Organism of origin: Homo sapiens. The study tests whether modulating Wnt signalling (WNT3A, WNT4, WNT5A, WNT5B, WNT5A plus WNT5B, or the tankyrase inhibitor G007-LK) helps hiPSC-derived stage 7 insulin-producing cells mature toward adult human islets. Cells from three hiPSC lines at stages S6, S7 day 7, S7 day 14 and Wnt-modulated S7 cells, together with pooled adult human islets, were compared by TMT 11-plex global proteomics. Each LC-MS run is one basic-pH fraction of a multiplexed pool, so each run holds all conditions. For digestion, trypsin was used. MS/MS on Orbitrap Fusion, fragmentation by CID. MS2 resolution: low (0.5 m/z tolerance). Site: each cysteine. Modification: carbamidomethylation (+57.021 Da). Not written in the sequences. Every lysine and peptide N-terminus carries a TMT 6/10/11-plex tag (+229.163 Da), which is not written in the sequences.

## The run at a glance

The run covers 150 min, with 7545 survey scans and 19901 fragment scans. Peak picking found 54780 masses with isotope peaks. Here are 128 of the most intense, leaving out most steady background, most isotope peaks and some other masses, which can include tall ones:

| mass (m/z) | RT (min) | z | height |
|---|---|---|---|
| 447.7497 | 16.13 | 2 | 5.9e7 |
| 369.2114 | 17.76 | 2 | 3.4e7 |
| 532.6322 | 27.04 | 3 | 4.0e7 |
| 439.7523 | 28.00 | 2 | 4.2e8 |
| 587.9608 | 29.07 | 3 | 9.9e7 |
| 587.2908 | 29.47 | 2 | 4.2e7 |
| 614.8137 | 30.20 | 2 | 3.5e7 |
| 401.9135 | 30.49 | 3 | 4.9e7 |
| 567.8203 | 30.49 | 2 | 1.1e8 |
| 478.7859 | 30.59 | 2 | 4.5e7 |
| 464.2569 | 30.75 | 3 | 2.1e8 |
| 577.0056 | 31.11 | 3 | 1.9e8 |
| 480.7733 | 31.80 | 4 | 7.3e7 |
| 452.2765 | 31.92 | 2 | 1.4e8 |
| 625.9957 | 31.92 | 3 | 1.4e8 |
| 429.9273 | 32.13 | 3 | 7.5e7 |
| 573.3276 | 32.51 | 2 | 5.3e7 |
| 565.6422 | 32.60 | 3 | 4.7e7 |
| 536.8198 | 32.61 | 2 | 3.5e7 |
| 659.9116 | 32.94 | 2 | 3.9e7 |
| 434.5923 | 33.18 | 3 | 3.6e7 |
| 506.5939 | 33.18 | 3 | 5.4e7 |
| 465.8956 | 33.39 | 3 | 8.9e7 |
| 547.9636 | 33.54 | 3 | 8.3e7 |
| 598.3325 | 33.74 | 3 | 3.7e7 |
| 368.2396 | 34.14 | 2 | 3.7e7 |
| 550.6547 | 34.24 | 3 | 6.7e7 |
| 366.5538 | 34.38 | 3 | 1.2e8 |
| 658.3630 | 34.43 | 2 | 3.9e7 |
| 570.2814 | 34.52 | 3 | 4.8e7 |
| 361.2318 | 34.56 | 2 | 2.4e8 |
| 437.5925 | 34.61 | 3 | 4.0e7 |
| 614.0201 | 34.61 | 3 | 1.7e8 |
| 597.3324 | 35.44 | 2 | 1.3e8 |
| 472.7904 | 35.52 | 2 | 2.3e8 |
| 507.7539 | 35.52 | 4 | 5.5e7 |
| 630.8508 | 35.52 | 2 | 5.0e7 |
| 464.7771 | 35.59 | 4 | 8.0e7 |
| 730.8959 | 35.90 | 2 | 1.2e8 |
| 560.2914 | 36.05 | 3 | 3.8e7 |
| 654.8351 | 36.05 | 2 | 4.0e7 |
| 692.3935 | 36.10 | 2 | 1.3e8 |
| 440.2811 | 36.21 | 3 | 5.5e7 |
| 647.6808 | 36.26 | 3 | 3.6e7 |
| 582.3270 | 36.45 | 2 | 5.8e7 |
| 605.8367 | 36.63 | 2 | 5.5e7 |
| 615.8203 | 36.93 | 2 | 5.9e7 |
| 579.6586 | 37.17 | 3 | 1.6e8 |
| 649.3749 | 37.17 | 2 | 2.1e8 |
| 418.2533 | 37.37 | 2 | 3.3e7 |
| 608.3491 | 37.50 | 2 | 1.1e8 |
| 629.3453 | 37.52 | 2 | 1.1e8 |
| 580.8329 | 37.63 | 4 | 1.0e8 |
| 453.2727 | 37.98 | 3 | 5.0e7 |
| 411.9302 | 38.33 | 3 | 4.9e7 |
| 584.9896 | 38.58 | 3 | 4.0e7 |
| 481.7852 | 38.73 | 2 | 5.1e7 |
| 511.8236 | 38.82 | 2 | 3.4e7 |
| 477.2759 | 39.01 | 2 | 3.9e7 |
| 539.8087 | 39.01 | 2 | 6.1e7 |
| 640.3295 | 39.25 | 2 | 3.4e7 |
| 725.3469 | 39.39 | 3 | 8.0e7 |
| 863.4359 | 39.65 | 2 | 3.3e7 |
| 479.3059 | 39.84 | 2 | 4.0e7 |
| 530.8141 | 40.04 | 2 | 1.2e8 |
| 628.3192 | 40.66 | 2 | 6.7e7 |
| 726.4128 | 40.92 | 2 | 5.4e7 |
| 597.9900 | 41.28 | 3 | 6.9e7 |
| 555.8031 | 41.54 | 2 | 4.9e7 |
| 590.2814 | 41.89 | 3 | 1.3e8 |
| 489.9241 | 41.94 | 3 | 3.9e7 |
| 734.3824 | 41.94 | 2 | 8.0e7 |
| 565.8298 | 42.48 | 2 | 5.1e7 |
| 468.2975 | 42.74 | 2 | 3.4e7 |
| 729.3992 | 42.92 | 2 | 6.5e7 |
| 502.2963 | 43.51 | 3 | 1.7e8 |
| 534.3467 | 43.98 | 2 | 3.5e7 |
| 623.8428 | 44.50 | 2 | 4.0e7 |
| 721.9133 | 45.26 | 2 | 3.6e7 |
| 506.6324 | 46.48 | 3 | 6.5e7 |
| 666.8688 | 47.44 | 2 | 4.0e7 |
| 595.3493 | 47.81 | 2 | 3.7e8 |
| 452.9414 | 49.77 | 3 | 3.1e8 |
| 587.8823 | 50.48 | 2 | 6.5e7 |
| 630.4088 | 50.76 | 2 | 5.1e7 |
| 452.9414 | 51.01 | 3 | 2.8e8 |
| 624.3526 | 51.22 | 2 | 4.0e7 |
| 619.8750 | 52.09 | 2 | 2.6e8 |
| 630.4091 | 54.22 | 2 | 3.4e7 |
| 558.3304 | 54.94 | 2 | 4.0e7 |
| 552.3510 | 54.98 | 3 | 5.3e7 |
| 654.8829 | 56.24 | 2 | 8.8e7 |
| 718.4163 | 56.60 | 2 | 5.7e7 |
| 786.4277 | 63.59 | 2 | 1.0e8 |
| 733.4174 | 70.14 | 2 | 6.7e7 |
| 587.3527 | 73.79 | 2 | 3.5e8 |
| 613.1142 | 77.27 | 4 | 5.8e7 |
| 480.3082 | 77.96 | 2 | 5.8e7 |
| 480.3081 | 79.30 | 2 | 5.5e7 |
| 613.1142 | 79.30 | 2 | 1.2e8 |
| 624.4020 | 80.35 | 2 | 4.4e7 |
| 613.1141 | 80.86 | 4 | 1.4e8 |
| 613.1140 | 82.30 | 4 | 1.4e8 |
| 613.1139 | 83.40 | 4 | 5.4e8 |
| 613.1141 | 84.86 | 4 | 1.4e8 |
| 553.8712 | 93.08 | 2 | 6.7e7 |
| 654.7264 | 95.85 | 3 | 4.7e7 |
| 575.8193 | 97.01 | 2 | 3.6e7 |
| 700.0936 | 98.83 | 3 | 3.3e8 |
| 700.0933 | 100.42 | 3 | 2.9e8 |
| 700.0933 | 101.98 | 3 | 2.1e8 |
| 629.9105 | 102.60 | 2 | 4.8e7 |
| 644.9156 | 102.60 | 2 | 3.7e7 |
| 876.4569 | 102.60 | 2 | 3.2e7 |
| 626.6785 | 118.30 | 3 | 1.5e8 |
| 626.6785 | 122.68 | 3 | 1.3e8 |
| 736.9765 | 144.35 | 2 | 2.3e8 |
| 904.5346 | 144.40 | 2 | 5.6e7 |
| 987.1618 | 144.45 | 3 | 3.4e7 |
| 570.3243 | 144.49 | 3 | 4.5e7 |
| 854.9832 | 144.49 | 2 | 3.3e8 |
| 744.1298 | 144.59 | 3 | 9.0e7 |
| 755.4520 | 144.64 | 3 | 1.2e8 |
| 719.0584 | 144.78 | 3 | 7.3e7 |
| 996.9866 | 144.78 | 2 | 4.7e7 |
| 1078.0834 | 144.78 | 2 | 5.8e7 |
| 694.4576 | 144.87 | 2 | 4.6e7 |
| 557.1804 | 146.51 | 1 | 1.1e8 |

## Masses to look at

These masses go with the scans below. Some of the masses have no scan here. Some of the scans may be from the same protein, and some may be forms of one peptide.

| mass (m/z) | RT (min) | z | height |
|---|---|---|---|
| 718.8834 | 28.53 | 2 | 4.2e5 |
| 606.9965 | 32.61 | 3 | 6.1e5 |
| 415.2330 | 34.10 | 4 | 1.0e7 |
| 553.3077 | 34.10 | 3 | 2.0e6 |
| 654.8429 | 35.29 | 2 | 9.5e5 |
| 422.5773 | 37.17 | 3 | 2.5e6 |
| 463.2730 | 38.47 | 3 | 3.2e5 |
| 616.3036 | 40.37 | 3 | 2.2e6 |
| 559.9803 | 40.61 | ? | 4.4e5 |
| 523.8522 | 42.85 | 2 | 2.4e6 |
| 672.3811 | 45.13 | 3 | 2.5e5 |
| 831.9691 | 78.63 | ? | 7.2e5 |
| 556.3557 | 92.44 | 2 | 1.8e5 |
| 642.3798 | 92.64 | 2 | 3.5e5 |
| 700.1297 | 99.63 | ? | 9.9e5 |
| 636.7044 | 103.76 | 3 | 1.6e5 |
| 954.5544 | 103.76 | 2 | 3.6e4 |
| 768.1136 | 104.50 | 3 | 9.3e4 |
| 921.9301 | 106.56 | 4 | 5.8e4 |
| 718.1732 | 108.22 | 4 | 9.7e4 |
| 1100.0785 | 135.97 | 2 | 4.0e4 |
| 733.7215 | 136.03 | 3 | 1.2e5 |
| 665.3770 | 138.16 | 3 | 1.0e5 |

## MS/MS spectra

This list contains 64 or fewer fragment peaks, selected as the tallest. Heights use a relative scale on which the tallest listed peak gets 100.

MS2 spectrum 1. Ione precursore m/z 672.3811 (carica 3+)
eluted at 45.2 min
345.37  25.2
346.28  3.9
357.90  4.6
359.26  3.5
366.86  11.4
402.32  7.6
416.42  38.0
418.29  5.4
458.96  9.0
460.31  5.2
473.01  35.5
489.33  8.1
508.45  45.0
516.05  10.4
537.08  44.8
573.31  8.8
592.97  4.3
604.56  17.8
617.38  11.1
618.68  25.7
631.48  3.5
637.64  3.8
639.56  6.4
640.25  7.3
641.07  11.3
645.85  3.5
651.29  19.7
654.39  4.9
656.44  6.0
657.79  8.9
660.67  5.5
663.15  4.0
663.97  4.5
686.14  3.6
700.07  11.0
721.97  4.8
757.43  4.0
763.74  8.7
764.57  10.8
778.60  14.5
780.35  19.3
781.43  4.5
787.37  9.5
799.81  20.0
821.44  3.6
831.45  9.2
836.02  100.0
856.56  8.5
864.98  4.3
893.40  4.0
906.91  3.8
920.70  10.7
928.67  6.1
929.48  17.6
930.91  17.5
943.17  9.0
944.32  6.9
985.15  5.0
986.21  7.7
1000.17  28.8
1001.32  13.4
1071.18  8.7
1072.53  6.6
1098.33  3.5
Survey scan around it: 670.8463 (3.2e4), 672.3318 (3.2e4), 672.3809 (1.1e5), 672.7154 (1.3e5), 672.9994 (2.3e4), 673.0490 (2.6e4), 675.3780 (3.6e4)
Top candidate: GSAGAPSVENVKN[Deamidated]GIR
Confidence: 0.99
Protein: Protein phosphatase 1A (PPM1A, P35813)
Annotation: 345.37 y3, 458.96 y6^2+, 460.31 y4, 516.05 y7^2+, 573.31 b5, 721.97 y11^2+, 778.60 b12^2+, 821.44 y14^2+, 836.02 b13^2+, 856.56 b8

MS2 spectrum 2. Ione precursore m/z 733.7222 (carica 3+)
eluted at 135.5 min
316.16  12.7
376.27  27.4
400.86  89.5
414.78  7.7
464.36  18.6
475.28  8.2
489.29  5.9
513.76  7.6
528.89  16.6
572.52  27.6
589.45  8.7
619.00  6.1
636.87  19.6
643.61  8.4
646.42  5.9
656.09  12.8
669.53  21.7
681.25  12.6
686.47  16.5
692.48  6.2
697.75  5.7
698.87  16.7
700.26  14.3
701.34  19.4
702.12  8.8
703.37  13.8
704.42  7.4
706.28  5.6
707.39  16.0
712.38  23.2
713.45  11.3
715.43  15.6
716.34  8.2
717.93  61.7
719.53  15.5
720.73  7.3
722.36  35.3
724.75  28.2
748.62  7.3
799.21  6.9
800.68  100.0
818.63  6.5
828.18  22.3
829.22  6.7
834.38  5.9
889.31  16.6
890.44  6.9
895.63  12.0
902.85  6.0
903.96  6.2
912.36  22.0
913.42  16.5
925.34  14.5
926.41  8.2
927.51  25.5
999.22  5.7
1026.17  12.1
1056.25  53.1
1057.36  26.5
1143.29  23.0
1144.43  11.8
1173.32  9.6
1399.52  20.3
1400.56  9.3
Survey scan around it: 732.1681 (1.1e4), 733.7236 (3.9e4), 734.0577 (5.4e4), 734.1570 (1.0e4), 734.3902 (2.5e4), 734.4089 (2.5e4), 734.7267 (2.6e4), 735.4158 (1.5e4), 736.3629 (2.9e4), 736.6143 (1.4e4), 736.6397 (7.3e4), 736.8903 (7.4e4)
Top candidate: LVDENLLFHGEASEQLR
Confidence: 0.90
Protein: Hexokinase-4 (GCK, P35557)
Annotation: 400.86 b5^2+, 643.61 y11^2+, 656.09 b9^2+, 686.47 b4, 700.26 y12^2+, 703.37 y6, 704.42 y6 iso1, 828.18 b13^2+, 889.31 y8, 890.44 y8 iso1, 1399.52 y12, 1400.56 y12 iso1

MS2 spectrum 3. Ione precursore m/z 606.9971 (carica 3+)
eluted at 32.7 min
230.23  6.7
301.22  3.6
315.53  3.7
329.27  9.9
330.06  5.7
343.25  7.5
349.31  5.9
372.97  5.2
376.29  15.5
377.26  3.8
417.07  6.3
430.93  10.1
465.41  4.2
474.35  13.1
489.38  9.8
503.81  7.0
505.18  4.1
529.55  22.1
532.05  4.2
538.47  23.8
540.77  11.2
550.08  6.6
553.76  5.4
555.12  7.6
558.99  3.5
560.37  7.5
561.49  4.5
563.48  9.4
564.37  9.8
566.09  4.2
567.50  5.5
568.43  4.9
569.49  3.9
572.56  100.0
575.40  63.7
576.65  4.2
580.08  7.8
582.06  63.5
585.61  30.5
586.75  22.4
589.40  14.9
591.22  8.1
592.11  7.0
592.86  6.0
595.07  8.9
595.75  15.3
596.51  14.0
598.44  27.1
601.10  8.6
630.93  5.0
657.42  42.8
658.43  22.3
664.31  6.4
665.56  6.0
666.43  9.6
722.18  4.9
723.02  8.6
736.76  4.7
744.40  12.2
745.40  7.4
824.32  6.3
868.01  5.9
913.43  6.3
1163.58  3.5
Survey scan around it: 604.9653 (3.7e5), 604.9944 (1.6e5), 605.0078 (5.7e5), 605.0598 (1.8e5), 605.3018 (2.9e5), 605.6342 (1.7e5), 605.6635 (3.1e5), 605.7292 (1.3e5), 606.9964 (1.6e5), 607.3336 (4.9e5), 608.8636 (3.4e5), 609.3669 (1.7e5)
Top candidate: SDHGAYSQSPAIK
Confidence: 0.99
Protein: DDB1- and CUL4-associated factor 1 (DCAF1, Q9Y4B6)
Annotation: 329.27 y4^2+, 349.31 b5^2+, 376.29 y1, 377.26 y1 iso1, 430.93 b6^2+, 474.35 b7^2+, 489.38 y2, 538.47 b8^2+, 560.37 y3, 582.06 b9^2+, 601.10 precursor-18^3+, 657.42 y4, 658.43 y4 iso1, 744.40 y5, 745.40 y5 iso1

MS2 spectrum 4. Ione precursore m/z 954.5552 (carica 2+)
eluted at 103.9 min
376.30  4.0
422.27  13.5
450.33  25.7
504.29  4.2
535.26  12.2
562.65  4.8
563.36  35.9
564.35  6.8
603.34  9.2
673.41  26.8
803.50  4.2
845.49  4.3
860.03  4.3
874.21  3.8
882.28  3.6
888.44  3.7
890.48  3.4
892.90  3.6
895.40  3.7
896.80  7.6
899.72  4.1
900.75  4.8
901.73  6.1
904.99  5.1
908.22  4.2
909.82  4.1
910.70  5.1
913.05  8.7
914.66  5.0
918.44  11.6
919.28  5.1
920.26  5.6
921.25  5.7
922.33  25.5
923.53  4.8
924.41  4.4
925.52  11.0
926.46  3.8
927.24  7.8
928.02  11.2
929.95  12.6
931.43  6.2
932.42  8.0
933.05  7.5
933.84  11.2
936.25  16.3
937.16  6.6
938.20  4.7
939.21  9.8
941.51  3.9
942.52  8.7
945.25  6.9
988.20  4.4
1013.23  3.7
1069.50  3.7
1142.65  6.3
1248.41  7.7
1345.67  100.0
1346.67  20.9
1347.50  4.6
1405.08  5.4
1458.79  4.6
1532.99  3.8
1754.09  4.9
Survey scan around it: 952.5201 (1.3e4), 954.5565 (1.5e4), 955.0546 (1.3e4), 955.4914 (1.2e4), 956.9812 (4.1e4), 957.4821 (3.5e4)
Top candidate: GYIPPYNATVVQK
Confidence: 0.99
Protein: Glutamyl-tRNA(Gln) amidotransferase subunit A, mitochondrial (QRSL1, Q9H0R6)
Annotation: 376.30 y1, 422.27 a2, 450.33 b2, 504.29 y2, 535.26 a3, 563.36 b3, 564.35 b3 iso1, 603.34 y3, 673.41 y10^2+, 803.50 y5, 1345.67 y10, 1346.67 y10 iso1, 1458.79 y11

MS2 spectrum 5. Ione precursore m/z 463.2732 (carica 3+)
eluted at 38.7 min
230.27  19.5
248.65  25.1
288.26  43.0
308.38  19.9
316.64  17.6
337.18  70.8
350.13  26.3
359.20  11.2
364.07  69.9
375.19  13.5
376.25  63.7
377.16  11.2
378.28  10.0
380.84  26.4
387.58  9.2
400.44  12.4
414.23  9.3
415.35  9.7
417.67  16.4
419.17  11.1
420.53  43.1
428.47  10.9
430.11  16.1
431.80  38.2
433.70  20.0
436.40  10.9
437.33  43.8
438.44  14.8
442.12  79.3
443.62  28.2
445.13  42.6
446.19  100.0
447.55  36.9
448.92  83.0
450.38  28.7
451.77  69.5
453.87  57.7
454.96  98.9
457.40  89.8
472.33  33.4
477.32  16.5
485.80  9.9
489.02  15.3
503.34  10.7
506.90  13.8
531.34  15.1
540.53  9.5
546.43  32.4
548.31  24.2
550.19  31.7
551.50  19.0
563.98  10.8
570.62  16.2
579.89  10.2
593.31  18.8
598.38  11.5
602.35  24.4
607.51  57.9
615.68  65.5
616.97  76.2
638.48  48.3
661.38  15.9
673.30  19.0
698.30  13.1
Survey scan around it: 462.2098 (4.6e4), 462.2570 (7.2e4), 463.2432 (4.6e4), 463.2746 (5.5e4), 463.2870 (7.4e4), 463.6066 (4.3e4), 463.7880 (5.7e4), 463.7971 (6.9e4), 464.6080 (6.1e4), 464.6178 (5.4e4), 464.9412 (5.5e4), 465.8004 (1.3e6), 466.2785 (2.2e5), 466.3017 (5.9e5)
Top candidate: GIMAASRPLSR
Confidence: 0.99
Protein: Isoform 1 of Oxaloacetate tautomerase FAHD1, mitochondrial (FAHD1, Q6P587-1)
Annotation: 337.18 b5^2+, 375.19 y3, 380.84 b6^2+, 457.40 precursor-18^3+, 472.33 y4, 503.34 a3, 531.34 b3, 551.50 y10^2+, 563.98 b9^2+, 602.35 b4, 607.51 b10^2+, 673.30 b5

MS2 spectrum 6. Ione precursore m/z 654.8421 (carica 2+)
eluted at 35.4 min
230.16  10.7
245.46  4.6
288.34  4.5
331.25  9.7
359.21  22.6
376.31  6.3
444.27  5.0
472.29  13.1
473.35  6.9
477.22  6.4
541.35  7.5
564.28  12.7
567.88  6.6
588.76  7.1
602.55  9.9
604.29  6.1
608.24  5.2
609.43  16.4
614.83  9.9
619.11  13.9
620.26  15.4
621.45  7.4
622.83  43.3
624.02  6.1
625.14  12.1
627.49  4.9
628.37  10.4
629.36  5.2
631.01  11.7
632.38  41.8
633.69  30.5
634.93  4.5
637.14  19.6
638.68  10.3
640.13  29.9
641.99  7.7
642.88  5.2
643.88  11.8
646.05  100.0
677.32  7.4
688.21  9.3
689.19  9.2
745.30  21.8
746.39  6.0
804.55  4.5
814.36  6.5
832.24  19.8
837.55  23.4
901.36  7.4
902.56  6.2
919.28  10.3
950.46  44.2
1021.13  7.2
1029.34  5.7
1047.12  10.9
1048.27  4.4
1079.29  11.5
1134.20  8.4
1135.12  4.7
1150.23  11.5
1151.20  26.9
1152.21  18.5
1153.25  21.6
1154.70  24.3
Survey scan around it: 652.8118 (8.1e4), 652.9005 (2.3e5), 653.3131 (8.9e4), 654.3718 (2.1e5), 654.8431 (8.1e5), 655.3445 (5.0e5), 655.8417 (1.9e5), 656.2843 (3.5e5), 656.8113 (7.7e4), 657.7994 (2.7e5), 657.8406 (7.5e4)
Top candidate: ELCLSSQSR
Confidence: 0.99
Protein: Dynamin-binding protein (DNMBP, Q6XZF7)
Annotation: 230.16 y4-18^2+, 331.25 a1, 359.21 b1, 444.27 a2, 472.29 b2, 477.22 y4, 564.28 y5, 604.29 a3, 632.38 b3, 646.05 precursor-18^2+, 677.32 y6, 745.30 b4, 746.39 b4 iso1, 814.36 b5-18, 901.36 b6-18, 950.46 y8

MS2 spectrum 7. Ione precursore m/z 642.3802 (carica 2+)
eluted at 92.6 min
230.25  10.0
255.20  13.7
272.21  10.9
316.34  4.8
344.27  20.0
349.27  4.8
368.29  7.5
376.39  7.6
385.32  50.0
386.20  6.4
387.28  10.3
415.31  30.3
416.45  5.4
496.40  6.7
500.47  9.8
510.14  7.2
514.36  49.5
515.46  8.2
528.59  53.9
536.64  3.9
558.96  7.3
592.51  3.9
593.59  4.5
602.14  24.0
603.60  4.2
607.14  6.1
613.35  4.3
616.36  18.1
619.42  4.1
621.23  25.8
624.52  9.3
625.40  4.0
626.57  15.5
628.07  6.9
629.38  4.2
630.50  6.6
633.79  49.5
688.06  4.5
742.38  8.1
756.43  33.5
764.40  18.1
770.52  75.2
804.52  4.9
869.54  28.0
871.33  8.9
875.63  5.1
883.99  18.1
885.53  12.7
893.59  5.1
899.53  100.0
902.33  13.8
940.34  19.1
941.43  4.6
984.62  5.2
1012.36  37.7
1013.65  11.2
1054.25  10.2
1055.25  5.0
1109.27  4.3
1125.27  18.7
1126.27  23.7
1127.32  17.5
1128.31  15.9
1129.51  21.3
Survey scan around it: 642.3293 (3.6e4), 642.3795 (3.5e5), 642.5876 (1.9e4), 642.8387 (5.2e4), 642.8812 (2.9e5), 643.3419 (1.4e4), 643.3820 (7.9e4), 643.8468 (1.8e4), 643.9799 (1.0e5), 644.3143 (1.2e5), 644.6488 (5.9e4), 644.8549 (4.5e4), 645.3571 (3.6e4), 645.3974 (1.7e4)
Top candidate: NAILEELPR
Confidence: 0.99
Protein: Protein DOP1B (DOP1B, Q9Y3R5)
Annotation: 255.20 y2-17, 272.21 y2, 316.34 a1, 344.27 b1, 368.29 y3-17, 385.32 y3, 386.20 y3 iso1, 387.28 a2, 415.31 b2, 416.45 b2 iso1, 496.40 y4-18, 500.47 a3, 514.36 y4, 515.46 y4 iso1, 624.52 b4-17, 633.79 precursor-18^2+, 756.43 y6, 770.52 b5, 869.54 y7, 899.53 b6, 984.62 a7

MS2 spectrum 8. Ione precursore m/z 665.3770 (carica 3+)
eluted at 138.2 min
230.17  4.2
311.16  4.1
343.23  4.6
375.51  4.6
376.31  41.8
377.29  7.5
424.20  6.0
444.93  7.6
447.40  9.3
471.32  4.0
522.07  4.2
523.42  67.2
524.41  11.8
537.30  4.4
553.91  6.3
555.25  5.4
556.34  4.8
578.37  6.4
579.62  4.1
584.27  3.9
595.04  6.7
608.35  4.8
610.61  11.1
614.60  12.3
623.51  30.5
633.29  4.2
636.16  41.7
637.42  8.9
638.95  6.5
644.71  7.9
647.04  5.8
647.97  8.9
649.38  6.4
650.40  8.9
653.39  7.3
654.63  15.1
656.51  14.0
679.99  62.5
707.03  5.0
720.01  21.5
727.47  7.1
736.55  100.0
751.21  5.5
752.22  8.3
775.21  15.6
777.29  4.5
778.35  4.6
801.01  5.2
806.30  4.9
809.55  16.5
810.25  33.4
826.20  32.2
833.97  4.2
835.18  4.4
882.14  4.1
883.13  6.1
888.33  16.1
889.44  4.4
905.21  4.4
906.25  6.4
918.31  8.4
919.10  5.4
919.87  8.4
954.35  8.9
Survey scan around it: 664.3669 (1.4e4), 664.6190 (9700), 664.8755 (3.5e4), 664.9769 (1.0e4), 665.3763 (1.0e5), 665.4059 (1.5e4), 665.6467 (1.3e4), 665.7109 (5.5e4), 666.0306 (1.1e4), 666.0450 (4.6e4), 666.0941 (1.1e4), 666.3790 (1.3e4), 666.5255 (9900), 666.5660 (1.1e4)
Top candidate: ANGM[Oxidation]GVIGQDGLLFK
Confidence: 0.99
Protein: Exosome complex component RRP40 (EXOSC3, Q9NQT5)
Annotation: 376.31 y1, 377.29 y1 iso1, 523.42 y2, 524.41 y2 iso1, 537.30 b9^2+, 553.91 y8^2+, 610.61 y9^2+, 623.51 b11^2+, 636.16 y3, 679.99 b12^2+, 736.55 b13^2+, 775.21 b6, 806.30 y5, 810.25 b14^2+, 888.33 b7, 889.44 b7 iso1

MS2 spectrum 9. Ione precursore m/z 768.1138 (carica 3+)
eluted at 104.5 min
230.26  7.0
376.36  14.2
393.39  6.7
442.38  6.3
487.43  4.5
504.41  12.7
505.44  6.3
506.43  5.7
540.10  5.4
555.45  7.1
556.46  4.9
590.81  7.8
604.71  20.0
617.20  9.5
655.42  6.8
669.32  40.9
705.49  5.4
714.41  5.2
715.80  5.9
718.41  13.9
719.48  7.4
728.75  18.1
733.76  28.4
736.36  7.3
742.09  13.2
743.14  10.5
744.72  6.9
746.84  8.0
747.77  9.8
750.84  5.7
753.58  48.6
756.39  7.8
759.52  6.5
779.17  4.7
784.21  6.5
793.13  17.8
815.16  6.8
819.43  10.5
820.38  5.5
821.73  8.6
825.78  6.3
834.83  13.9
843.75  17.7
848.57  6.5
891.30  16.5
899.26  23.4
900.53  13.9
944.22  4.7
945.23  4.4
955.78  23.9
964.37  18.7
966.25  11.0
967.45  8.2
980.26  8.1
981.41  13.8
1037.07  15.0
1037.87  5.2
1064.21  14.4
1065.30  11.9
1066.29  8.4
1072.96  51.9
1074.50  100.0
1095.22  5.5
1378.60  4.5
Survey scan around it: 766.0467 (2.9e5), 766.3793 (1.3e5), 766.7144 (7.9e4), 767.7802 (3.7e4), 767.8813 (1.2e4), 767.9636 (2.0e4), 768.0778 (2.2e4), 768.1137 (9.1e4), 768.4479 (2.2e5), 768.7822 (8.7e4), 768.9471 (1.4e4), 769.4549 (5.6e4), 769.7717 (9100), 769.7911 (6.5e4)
Top candidate: YITNKEEFTTLQK
Confidence: 0.99
Protein: Putative protein PLEKHA9 (PLEKHA8P1, O95397) (or a close relative)
Annotation: 376.36 y1, 393.39 b1, 504.41 y2, 604.71 b6^2+, 617.20 y3, 669.32 b7^2+, 718.41 y4, 719.48 y4 iso1, 733.76 b8-18^2+ or b8-17^2+, 793.13 b9^2+, 819.43 y5, 820.38 y5 iso1, 834.83 b10-18^2+ or b10-17^2+, 843.75 b10^2+, 848.57 y10^2+, 899.26 y11^2+, 955.78 y12^2+, 964.37 b12^2+

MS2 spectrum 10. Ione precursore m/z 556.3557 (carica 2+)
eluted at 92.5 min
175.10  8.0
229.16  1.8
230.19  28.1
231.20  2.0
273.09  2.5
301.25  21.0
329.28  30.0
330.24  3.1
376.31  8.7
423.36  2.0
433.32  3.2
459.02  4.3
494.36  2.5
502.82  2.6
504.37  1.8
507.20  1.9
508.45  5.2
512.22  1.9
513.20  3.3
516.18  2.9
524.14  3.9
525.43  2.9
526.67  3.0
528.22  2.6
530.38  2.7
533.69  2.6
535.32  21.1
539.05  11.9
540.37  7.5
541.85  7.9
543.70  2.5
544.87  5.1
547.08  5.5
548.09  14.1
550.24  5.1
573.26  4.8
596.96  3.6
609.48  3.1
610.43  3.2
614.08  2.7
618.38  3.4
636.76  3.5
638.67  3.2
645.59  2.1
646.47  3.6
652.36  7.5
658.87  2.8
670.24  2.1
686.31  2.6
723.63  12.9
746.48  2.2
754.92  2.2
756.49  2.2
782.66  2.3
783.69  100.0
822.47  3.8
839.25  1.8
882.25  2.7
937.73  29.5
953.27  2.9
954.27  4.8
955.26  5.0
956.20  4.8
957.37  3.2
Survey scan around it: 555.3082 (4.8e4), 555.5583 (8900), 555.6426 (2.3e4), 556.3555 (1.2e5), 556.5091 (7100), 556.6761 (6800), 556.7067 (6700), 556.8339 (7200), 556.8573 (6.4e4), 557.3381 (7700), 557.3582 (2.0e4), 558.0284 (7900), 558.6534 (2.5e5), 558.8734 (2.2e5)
Top candidate: VPLLAVDR
Confidence: 0.99
Protein: Phospholipid-transporting ATPase ABCA3 (ABCA3, Q99758)
Annotation: 175.10 y1, 273.09 y2-17, 301.25 a1, 329.28 b1, 539.05 b3, 573.26 y5, 652.36 b4, 686.31 y6, 723.63 b5, 783.69 y7, 822.47 b6, 937.73 b7

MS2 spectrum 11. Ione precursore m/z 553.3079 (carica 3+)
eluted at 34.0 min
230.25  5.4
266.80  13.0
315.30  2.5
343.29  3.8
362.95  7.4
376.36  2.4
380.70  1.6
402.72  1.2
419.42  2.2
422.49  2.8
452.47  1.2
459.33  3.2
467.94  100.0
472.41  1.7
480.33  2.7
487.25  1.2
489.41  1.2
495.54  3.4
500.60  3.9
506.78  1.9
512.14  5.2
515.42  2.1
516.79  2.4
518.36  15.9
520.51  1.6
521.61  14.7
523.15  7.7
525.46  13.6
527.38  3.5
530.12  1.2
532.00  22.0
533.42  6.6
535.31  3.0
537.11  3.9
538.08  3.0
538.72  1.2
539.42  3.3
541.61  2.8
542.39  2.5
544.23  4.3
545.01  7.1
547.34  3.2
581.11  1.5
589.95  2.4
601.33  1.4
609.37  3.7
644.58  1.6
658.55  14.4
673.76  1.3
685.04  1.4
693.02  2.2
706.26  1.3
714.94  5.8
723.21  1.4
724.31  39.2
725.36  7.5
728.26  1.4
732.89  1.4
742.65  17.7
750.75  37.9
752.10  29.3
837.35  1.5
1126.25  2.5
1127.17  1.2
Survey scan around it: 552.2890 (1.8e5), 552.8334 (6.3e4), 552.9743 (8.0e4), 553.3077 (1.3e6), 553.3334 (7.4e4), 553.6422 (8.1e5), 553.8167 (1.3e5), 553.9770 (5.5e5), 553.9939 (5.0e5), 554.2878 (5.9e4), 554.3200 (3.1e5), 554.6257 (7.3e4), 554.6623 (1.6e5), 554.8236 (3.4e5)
Top candidate: LHEDLCEKR
Confidence: 0.99
Protein: Leucine-rich repeat-containing protein 47 (LRRC47, Q8N1G4)
Annotation: 266.80 y2^2+, 315.30 a1, 343.29 b1, 362.95 b4^2+, 419.42 b5^2+, 467.94 y5^2+, 480.33 b2, 515.42 y2-17, 525.46 y6^2+, 589.95 y7^2+, 609.37 b3, 658.55 y8^2+, 724.31 b4, 725.36 b4 iso1, 742.65 b8^2+

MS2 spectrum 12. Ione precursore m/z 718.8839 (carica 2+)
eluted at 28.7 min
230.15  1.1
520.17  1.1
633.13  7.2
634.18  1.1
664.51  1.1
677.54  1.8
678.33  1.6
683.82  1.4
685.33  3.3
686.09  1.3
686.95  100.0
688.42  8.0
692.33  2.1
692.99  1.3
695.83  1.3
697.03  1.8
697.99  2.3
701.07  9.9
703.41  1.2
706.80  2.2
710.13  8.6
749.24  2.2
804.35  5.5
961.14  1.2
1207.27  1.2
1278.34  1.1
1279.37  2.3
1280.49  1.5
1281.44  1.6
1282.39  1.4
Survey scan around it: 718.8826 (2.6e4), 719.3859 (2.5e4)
Top candidate: AGCDGNLGSK
Confidence: 0.90
Protein: A disintegrin and metalloproteinase with thrombospondin motifs 15 (ADAMTS15, Q8TE58)
Annotation: 520.17 y3, 633.13 b4, 634.18 b4 iso1

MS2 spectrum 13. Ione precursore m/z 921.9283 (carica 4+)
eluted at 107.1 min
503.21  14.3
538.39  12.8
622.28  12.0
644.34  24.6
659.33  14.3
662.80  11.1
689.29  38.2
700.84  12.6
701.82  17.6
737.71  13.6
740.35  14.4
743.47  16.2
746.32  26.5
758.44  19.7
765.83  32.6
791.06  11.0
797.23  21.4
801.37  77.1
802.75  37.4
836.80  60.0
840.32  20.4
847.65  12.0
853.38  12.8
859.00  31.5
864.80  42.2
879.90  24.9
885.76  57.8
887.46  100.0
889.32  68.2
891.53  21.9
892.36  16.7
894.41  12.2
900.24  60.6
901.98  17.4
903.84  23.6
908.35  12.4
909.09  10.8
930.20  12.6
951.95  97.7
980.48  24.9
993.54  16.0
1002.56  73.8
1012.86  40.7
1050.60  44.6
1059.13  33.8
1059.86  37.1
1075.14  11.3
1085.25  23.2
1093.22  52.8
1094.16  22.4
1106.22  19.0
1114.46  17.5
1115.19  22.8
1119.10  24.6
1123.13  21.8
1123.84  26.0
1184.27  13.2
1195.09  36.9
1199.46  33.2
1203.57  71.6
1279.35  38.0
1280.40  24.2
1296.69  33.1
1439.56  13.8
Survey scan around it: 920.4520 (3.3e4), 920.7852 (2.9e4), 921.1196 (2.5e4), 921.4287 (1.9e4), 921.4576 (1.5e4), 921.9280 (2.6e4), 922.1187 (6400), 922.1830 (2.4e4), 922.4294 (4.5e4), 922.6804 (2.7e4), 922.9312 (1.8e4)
Top candidate: CIWGPSYWCQNTETAAQCNAVEHCKR
Confidence: 0.99
Protein: Prosaposin (PSAP, P07602)
Annotation: 503.21 b2, 689.29 b3, 701.82 y9^2+, 746.32 b4, 765.83 y10^2+, 801.37 y11^2+, 802.75 y18^3+, 836.80 y12^2+, 864.80 y19^3+, 887.46 y13^2+, 930.20 b6, 951.95 y14^2+, 980.48 y22^3+, 1002.56 y15^2+, 1059.86 y16^2+, 1123.84 y17^2+, 1203.57 y18^2+, 1279.35 b8 or b19^2+, 1296.69 y19^2+, 1439.56 b9

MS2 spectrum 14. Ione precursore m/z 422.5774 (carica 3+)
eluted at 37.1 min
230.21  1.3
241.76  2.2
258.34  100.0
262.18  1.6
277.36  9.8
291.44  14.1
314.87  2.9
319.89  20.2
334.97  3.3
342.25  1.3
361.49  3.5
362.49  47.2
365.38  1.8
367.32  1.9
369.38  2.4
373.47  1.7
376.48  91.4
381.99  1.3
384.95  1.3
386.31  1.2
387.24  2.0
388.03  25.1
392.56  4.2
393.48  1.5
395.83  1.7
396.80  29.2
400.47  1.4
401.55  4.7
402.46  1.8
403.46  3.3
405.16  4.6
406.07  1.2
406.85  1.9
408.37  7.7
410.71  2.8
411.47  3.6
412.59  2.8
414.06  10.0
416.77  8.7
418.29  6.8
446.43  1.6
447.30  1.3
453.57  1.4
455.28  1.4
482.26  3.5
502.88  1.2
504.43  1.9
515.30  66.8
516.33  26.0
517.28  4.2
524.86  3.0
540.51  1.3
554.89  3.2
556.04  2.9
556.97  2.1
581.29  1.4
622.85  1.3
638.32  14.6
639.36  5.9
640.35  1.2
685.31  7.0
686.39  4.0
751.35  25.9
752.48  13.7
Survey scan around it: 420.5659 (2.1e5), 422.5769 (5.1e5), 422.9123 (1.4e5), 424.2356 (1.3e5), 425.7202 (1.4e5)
Top candidate: HDVGLPGVSR
Confidence: 0.99
Protein: Nucleolar protein 14 (NOP14, P78316)
Annotation: 241.76 b2^2+, 258.34 y5^2+, 291.44 b3^2+, 314.87 y6^2+, 319.89 b4^2+, 376.48 b5^2+, 416.77 precursor-18^3+, 418.29 y4, 482.26 b2, 515.30 y5, 516.33 y5 iso1, 638.32 b4, 639.36 b4 iso1, 685.31 y7, 686.39 y7 iso1, 751.35 b5, 752.48 b5 iso1

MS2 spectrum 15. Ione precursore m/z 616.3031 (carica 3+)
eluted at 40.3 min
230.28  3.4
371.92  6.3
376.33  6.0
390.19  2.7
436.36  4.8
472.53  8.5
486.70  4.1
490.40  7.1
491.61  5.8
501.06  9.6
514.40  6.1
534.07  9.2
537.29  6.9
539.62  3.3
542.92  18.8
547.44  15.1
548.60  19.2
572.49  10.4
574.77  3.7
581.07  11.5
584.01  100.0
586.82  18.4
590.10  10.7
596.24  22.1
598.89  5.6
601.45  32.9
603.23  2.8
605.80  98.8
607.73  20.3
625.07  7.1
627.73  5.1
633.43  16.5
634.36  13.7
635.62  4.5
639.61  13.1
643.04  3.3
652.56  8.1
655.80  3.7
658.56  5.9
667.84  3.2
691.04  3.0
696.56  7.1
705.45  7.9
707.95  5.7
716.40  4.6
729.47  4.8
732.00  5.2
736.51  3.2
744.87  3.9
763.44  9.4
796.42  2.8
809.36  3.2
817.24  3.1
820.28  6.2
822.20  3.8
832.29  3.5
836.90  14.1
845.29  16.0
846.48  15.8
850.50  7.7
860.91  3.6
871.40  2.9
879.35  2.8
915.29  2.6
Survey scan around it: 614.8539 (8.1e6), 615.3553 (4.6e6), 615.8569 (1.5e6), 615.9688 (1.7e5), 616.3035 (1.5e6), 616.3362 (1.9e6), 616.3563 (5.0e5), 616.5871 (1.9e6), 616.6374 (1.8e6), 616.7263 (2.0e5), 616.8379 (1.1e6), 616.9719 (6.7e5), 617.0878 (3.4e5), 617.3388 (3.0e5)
Top candidate: CFPESYTTEATRR
Confidence: 0.99
Protein: Bleomycin hydrolase (BLMH, Q13867)
Annotation: 390.19 b1, 534.07 y9-18^2+, 537.29 b2, 542.92 y9^2+, 607.73 y10^2+, 729.47 y12^2+, 763.44 b4, 836.90 b12^2+, 850.50 b5

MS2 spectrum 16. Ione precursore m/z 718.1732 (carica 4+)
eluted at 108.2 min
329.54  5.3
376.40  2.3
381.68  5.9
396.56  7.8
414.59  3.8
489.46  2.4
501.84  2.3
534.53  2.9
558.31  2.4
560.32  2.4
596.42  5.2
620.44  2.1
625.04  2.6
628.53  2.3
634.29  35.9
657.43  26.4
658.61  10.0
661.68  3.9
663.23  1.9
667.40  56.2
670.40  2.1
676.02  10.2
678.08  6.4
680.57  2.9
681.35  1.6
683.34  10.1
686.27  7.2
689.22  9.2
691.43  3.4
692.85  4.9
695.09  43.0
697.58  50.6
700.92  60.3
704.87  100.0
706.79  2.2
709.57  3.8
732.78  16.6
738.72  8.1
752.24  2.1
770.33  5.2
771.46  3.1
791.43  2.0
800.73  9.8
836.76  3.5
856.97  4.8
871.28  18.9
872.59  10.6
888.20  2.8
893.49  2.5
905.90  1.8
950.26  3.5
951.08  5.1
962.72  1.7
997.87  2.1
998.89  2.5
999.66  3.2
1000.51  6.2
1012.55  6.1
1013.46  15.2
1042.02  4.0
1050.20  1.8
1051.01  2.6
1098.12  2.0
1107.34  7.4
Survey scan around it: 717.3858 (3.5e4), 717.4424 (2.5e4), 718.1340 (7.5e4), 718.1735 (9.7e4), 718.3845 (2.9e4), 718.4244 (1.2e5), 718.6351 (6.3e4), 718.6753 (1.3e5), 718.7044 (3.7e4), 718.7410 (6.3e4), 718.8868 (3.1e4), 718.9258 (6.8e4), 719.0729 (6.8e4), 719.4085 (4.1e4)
Top candidate: DKLKSELVANNVTLPAGEQR
Confidence: 0.95
Protein: Lamina-associated polypeptide 2, isoform alpha (TMPO, P42166)
Annotation: 560.32 y5, 634.29 b11^3+, 657.43 y6, 658.61 y6 iso1, 667.40 b12^3+, 676.02 y13-18^2+, 695.09 b6^2+, 700.92 b13^3+, 738.72 b14^3+, 770.33 y7, 771.46 y7 iso1, 871.28 y8, 1107.34 b14^2+

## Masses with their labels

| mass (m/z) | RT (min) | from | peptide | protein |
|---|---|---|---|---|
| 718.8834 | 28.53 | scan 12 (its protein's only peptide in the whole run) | AGCDGNLGSK | ADAMTS15 (rests on one peptide) |
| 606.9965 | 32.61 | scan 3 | SDHGAYSQSPAIK | DCAF1 |
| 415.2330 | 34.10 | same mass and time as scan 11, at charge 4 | LHEDLCEKR | LRRC47 |
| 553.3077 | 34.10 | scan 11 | LHEDLCEKR | LRRC47 |
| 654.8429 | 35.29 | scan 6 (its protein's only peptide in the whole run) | ELCLSSQSR | DNMBP (rests on one peptide) |
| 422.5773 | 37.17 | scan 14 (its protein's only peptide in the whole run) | HDVGLPGVSR | NOP14 (rests on one peptide) |
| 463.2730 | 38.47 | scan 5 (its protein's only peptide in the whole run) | GIMAASRPLSR | FAHD1 (rests on one peptide) |
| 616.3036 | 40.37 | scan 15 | CFPESYTTEATRR | BLMH |
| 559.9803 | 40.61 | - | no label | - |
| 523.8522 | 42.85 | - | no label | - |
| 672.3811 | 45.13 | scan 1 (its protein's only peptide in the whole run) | GSAGAPSVENVKN[Deamidated]GIR | PPM1A (rests on one peptide) |
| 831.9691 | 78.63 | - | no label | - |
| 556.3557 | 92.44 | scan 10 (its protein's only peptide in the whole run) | VPLLAVDR | ABCA3 (rests on one peptide) |
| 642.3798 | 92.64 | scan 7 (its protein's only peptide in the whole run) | NAILEELPR | DOP1B (rests on one peptide) |
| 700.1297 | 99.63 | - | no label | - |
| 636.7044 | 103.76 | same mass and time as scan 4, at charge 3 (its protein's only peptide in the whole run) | GYIPPYNATVVQK | QRSL1 (rests on one peptide) |
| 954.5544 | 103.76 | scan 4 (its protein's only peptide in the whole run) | GYIPPYNATVVQK | QRSL1 (rests on one peptide) |
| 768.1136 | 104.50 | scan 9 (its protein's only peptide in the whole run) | YITNKEEFTTLQK | PLEKHA8P1 (or a close relative) (rests on one peptide) |
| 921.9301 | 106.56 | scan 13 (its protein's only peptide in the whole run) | CIWGPSYWCQNTETAAQCNAVEHCKR | PSAP (rests on one peptide) |
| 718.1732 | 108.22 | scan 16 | DKLKSELVANNVTLPAGEQR | TMPO |
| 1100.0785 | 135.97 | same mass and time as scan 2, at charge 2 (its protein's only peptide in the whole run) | LVDENLLFHGEASEQLR | GCK (rests on one peptide) |
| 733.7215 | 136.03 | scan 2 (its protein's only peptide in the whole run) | LVDENLLFHGEASEQLR | GCK (rests on one peptide) |
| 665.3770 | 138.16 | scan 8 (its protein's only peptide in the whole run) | ANGM[Oxidation]GVIGQDGLLFK | EXOSC3 (rests on one peptide) |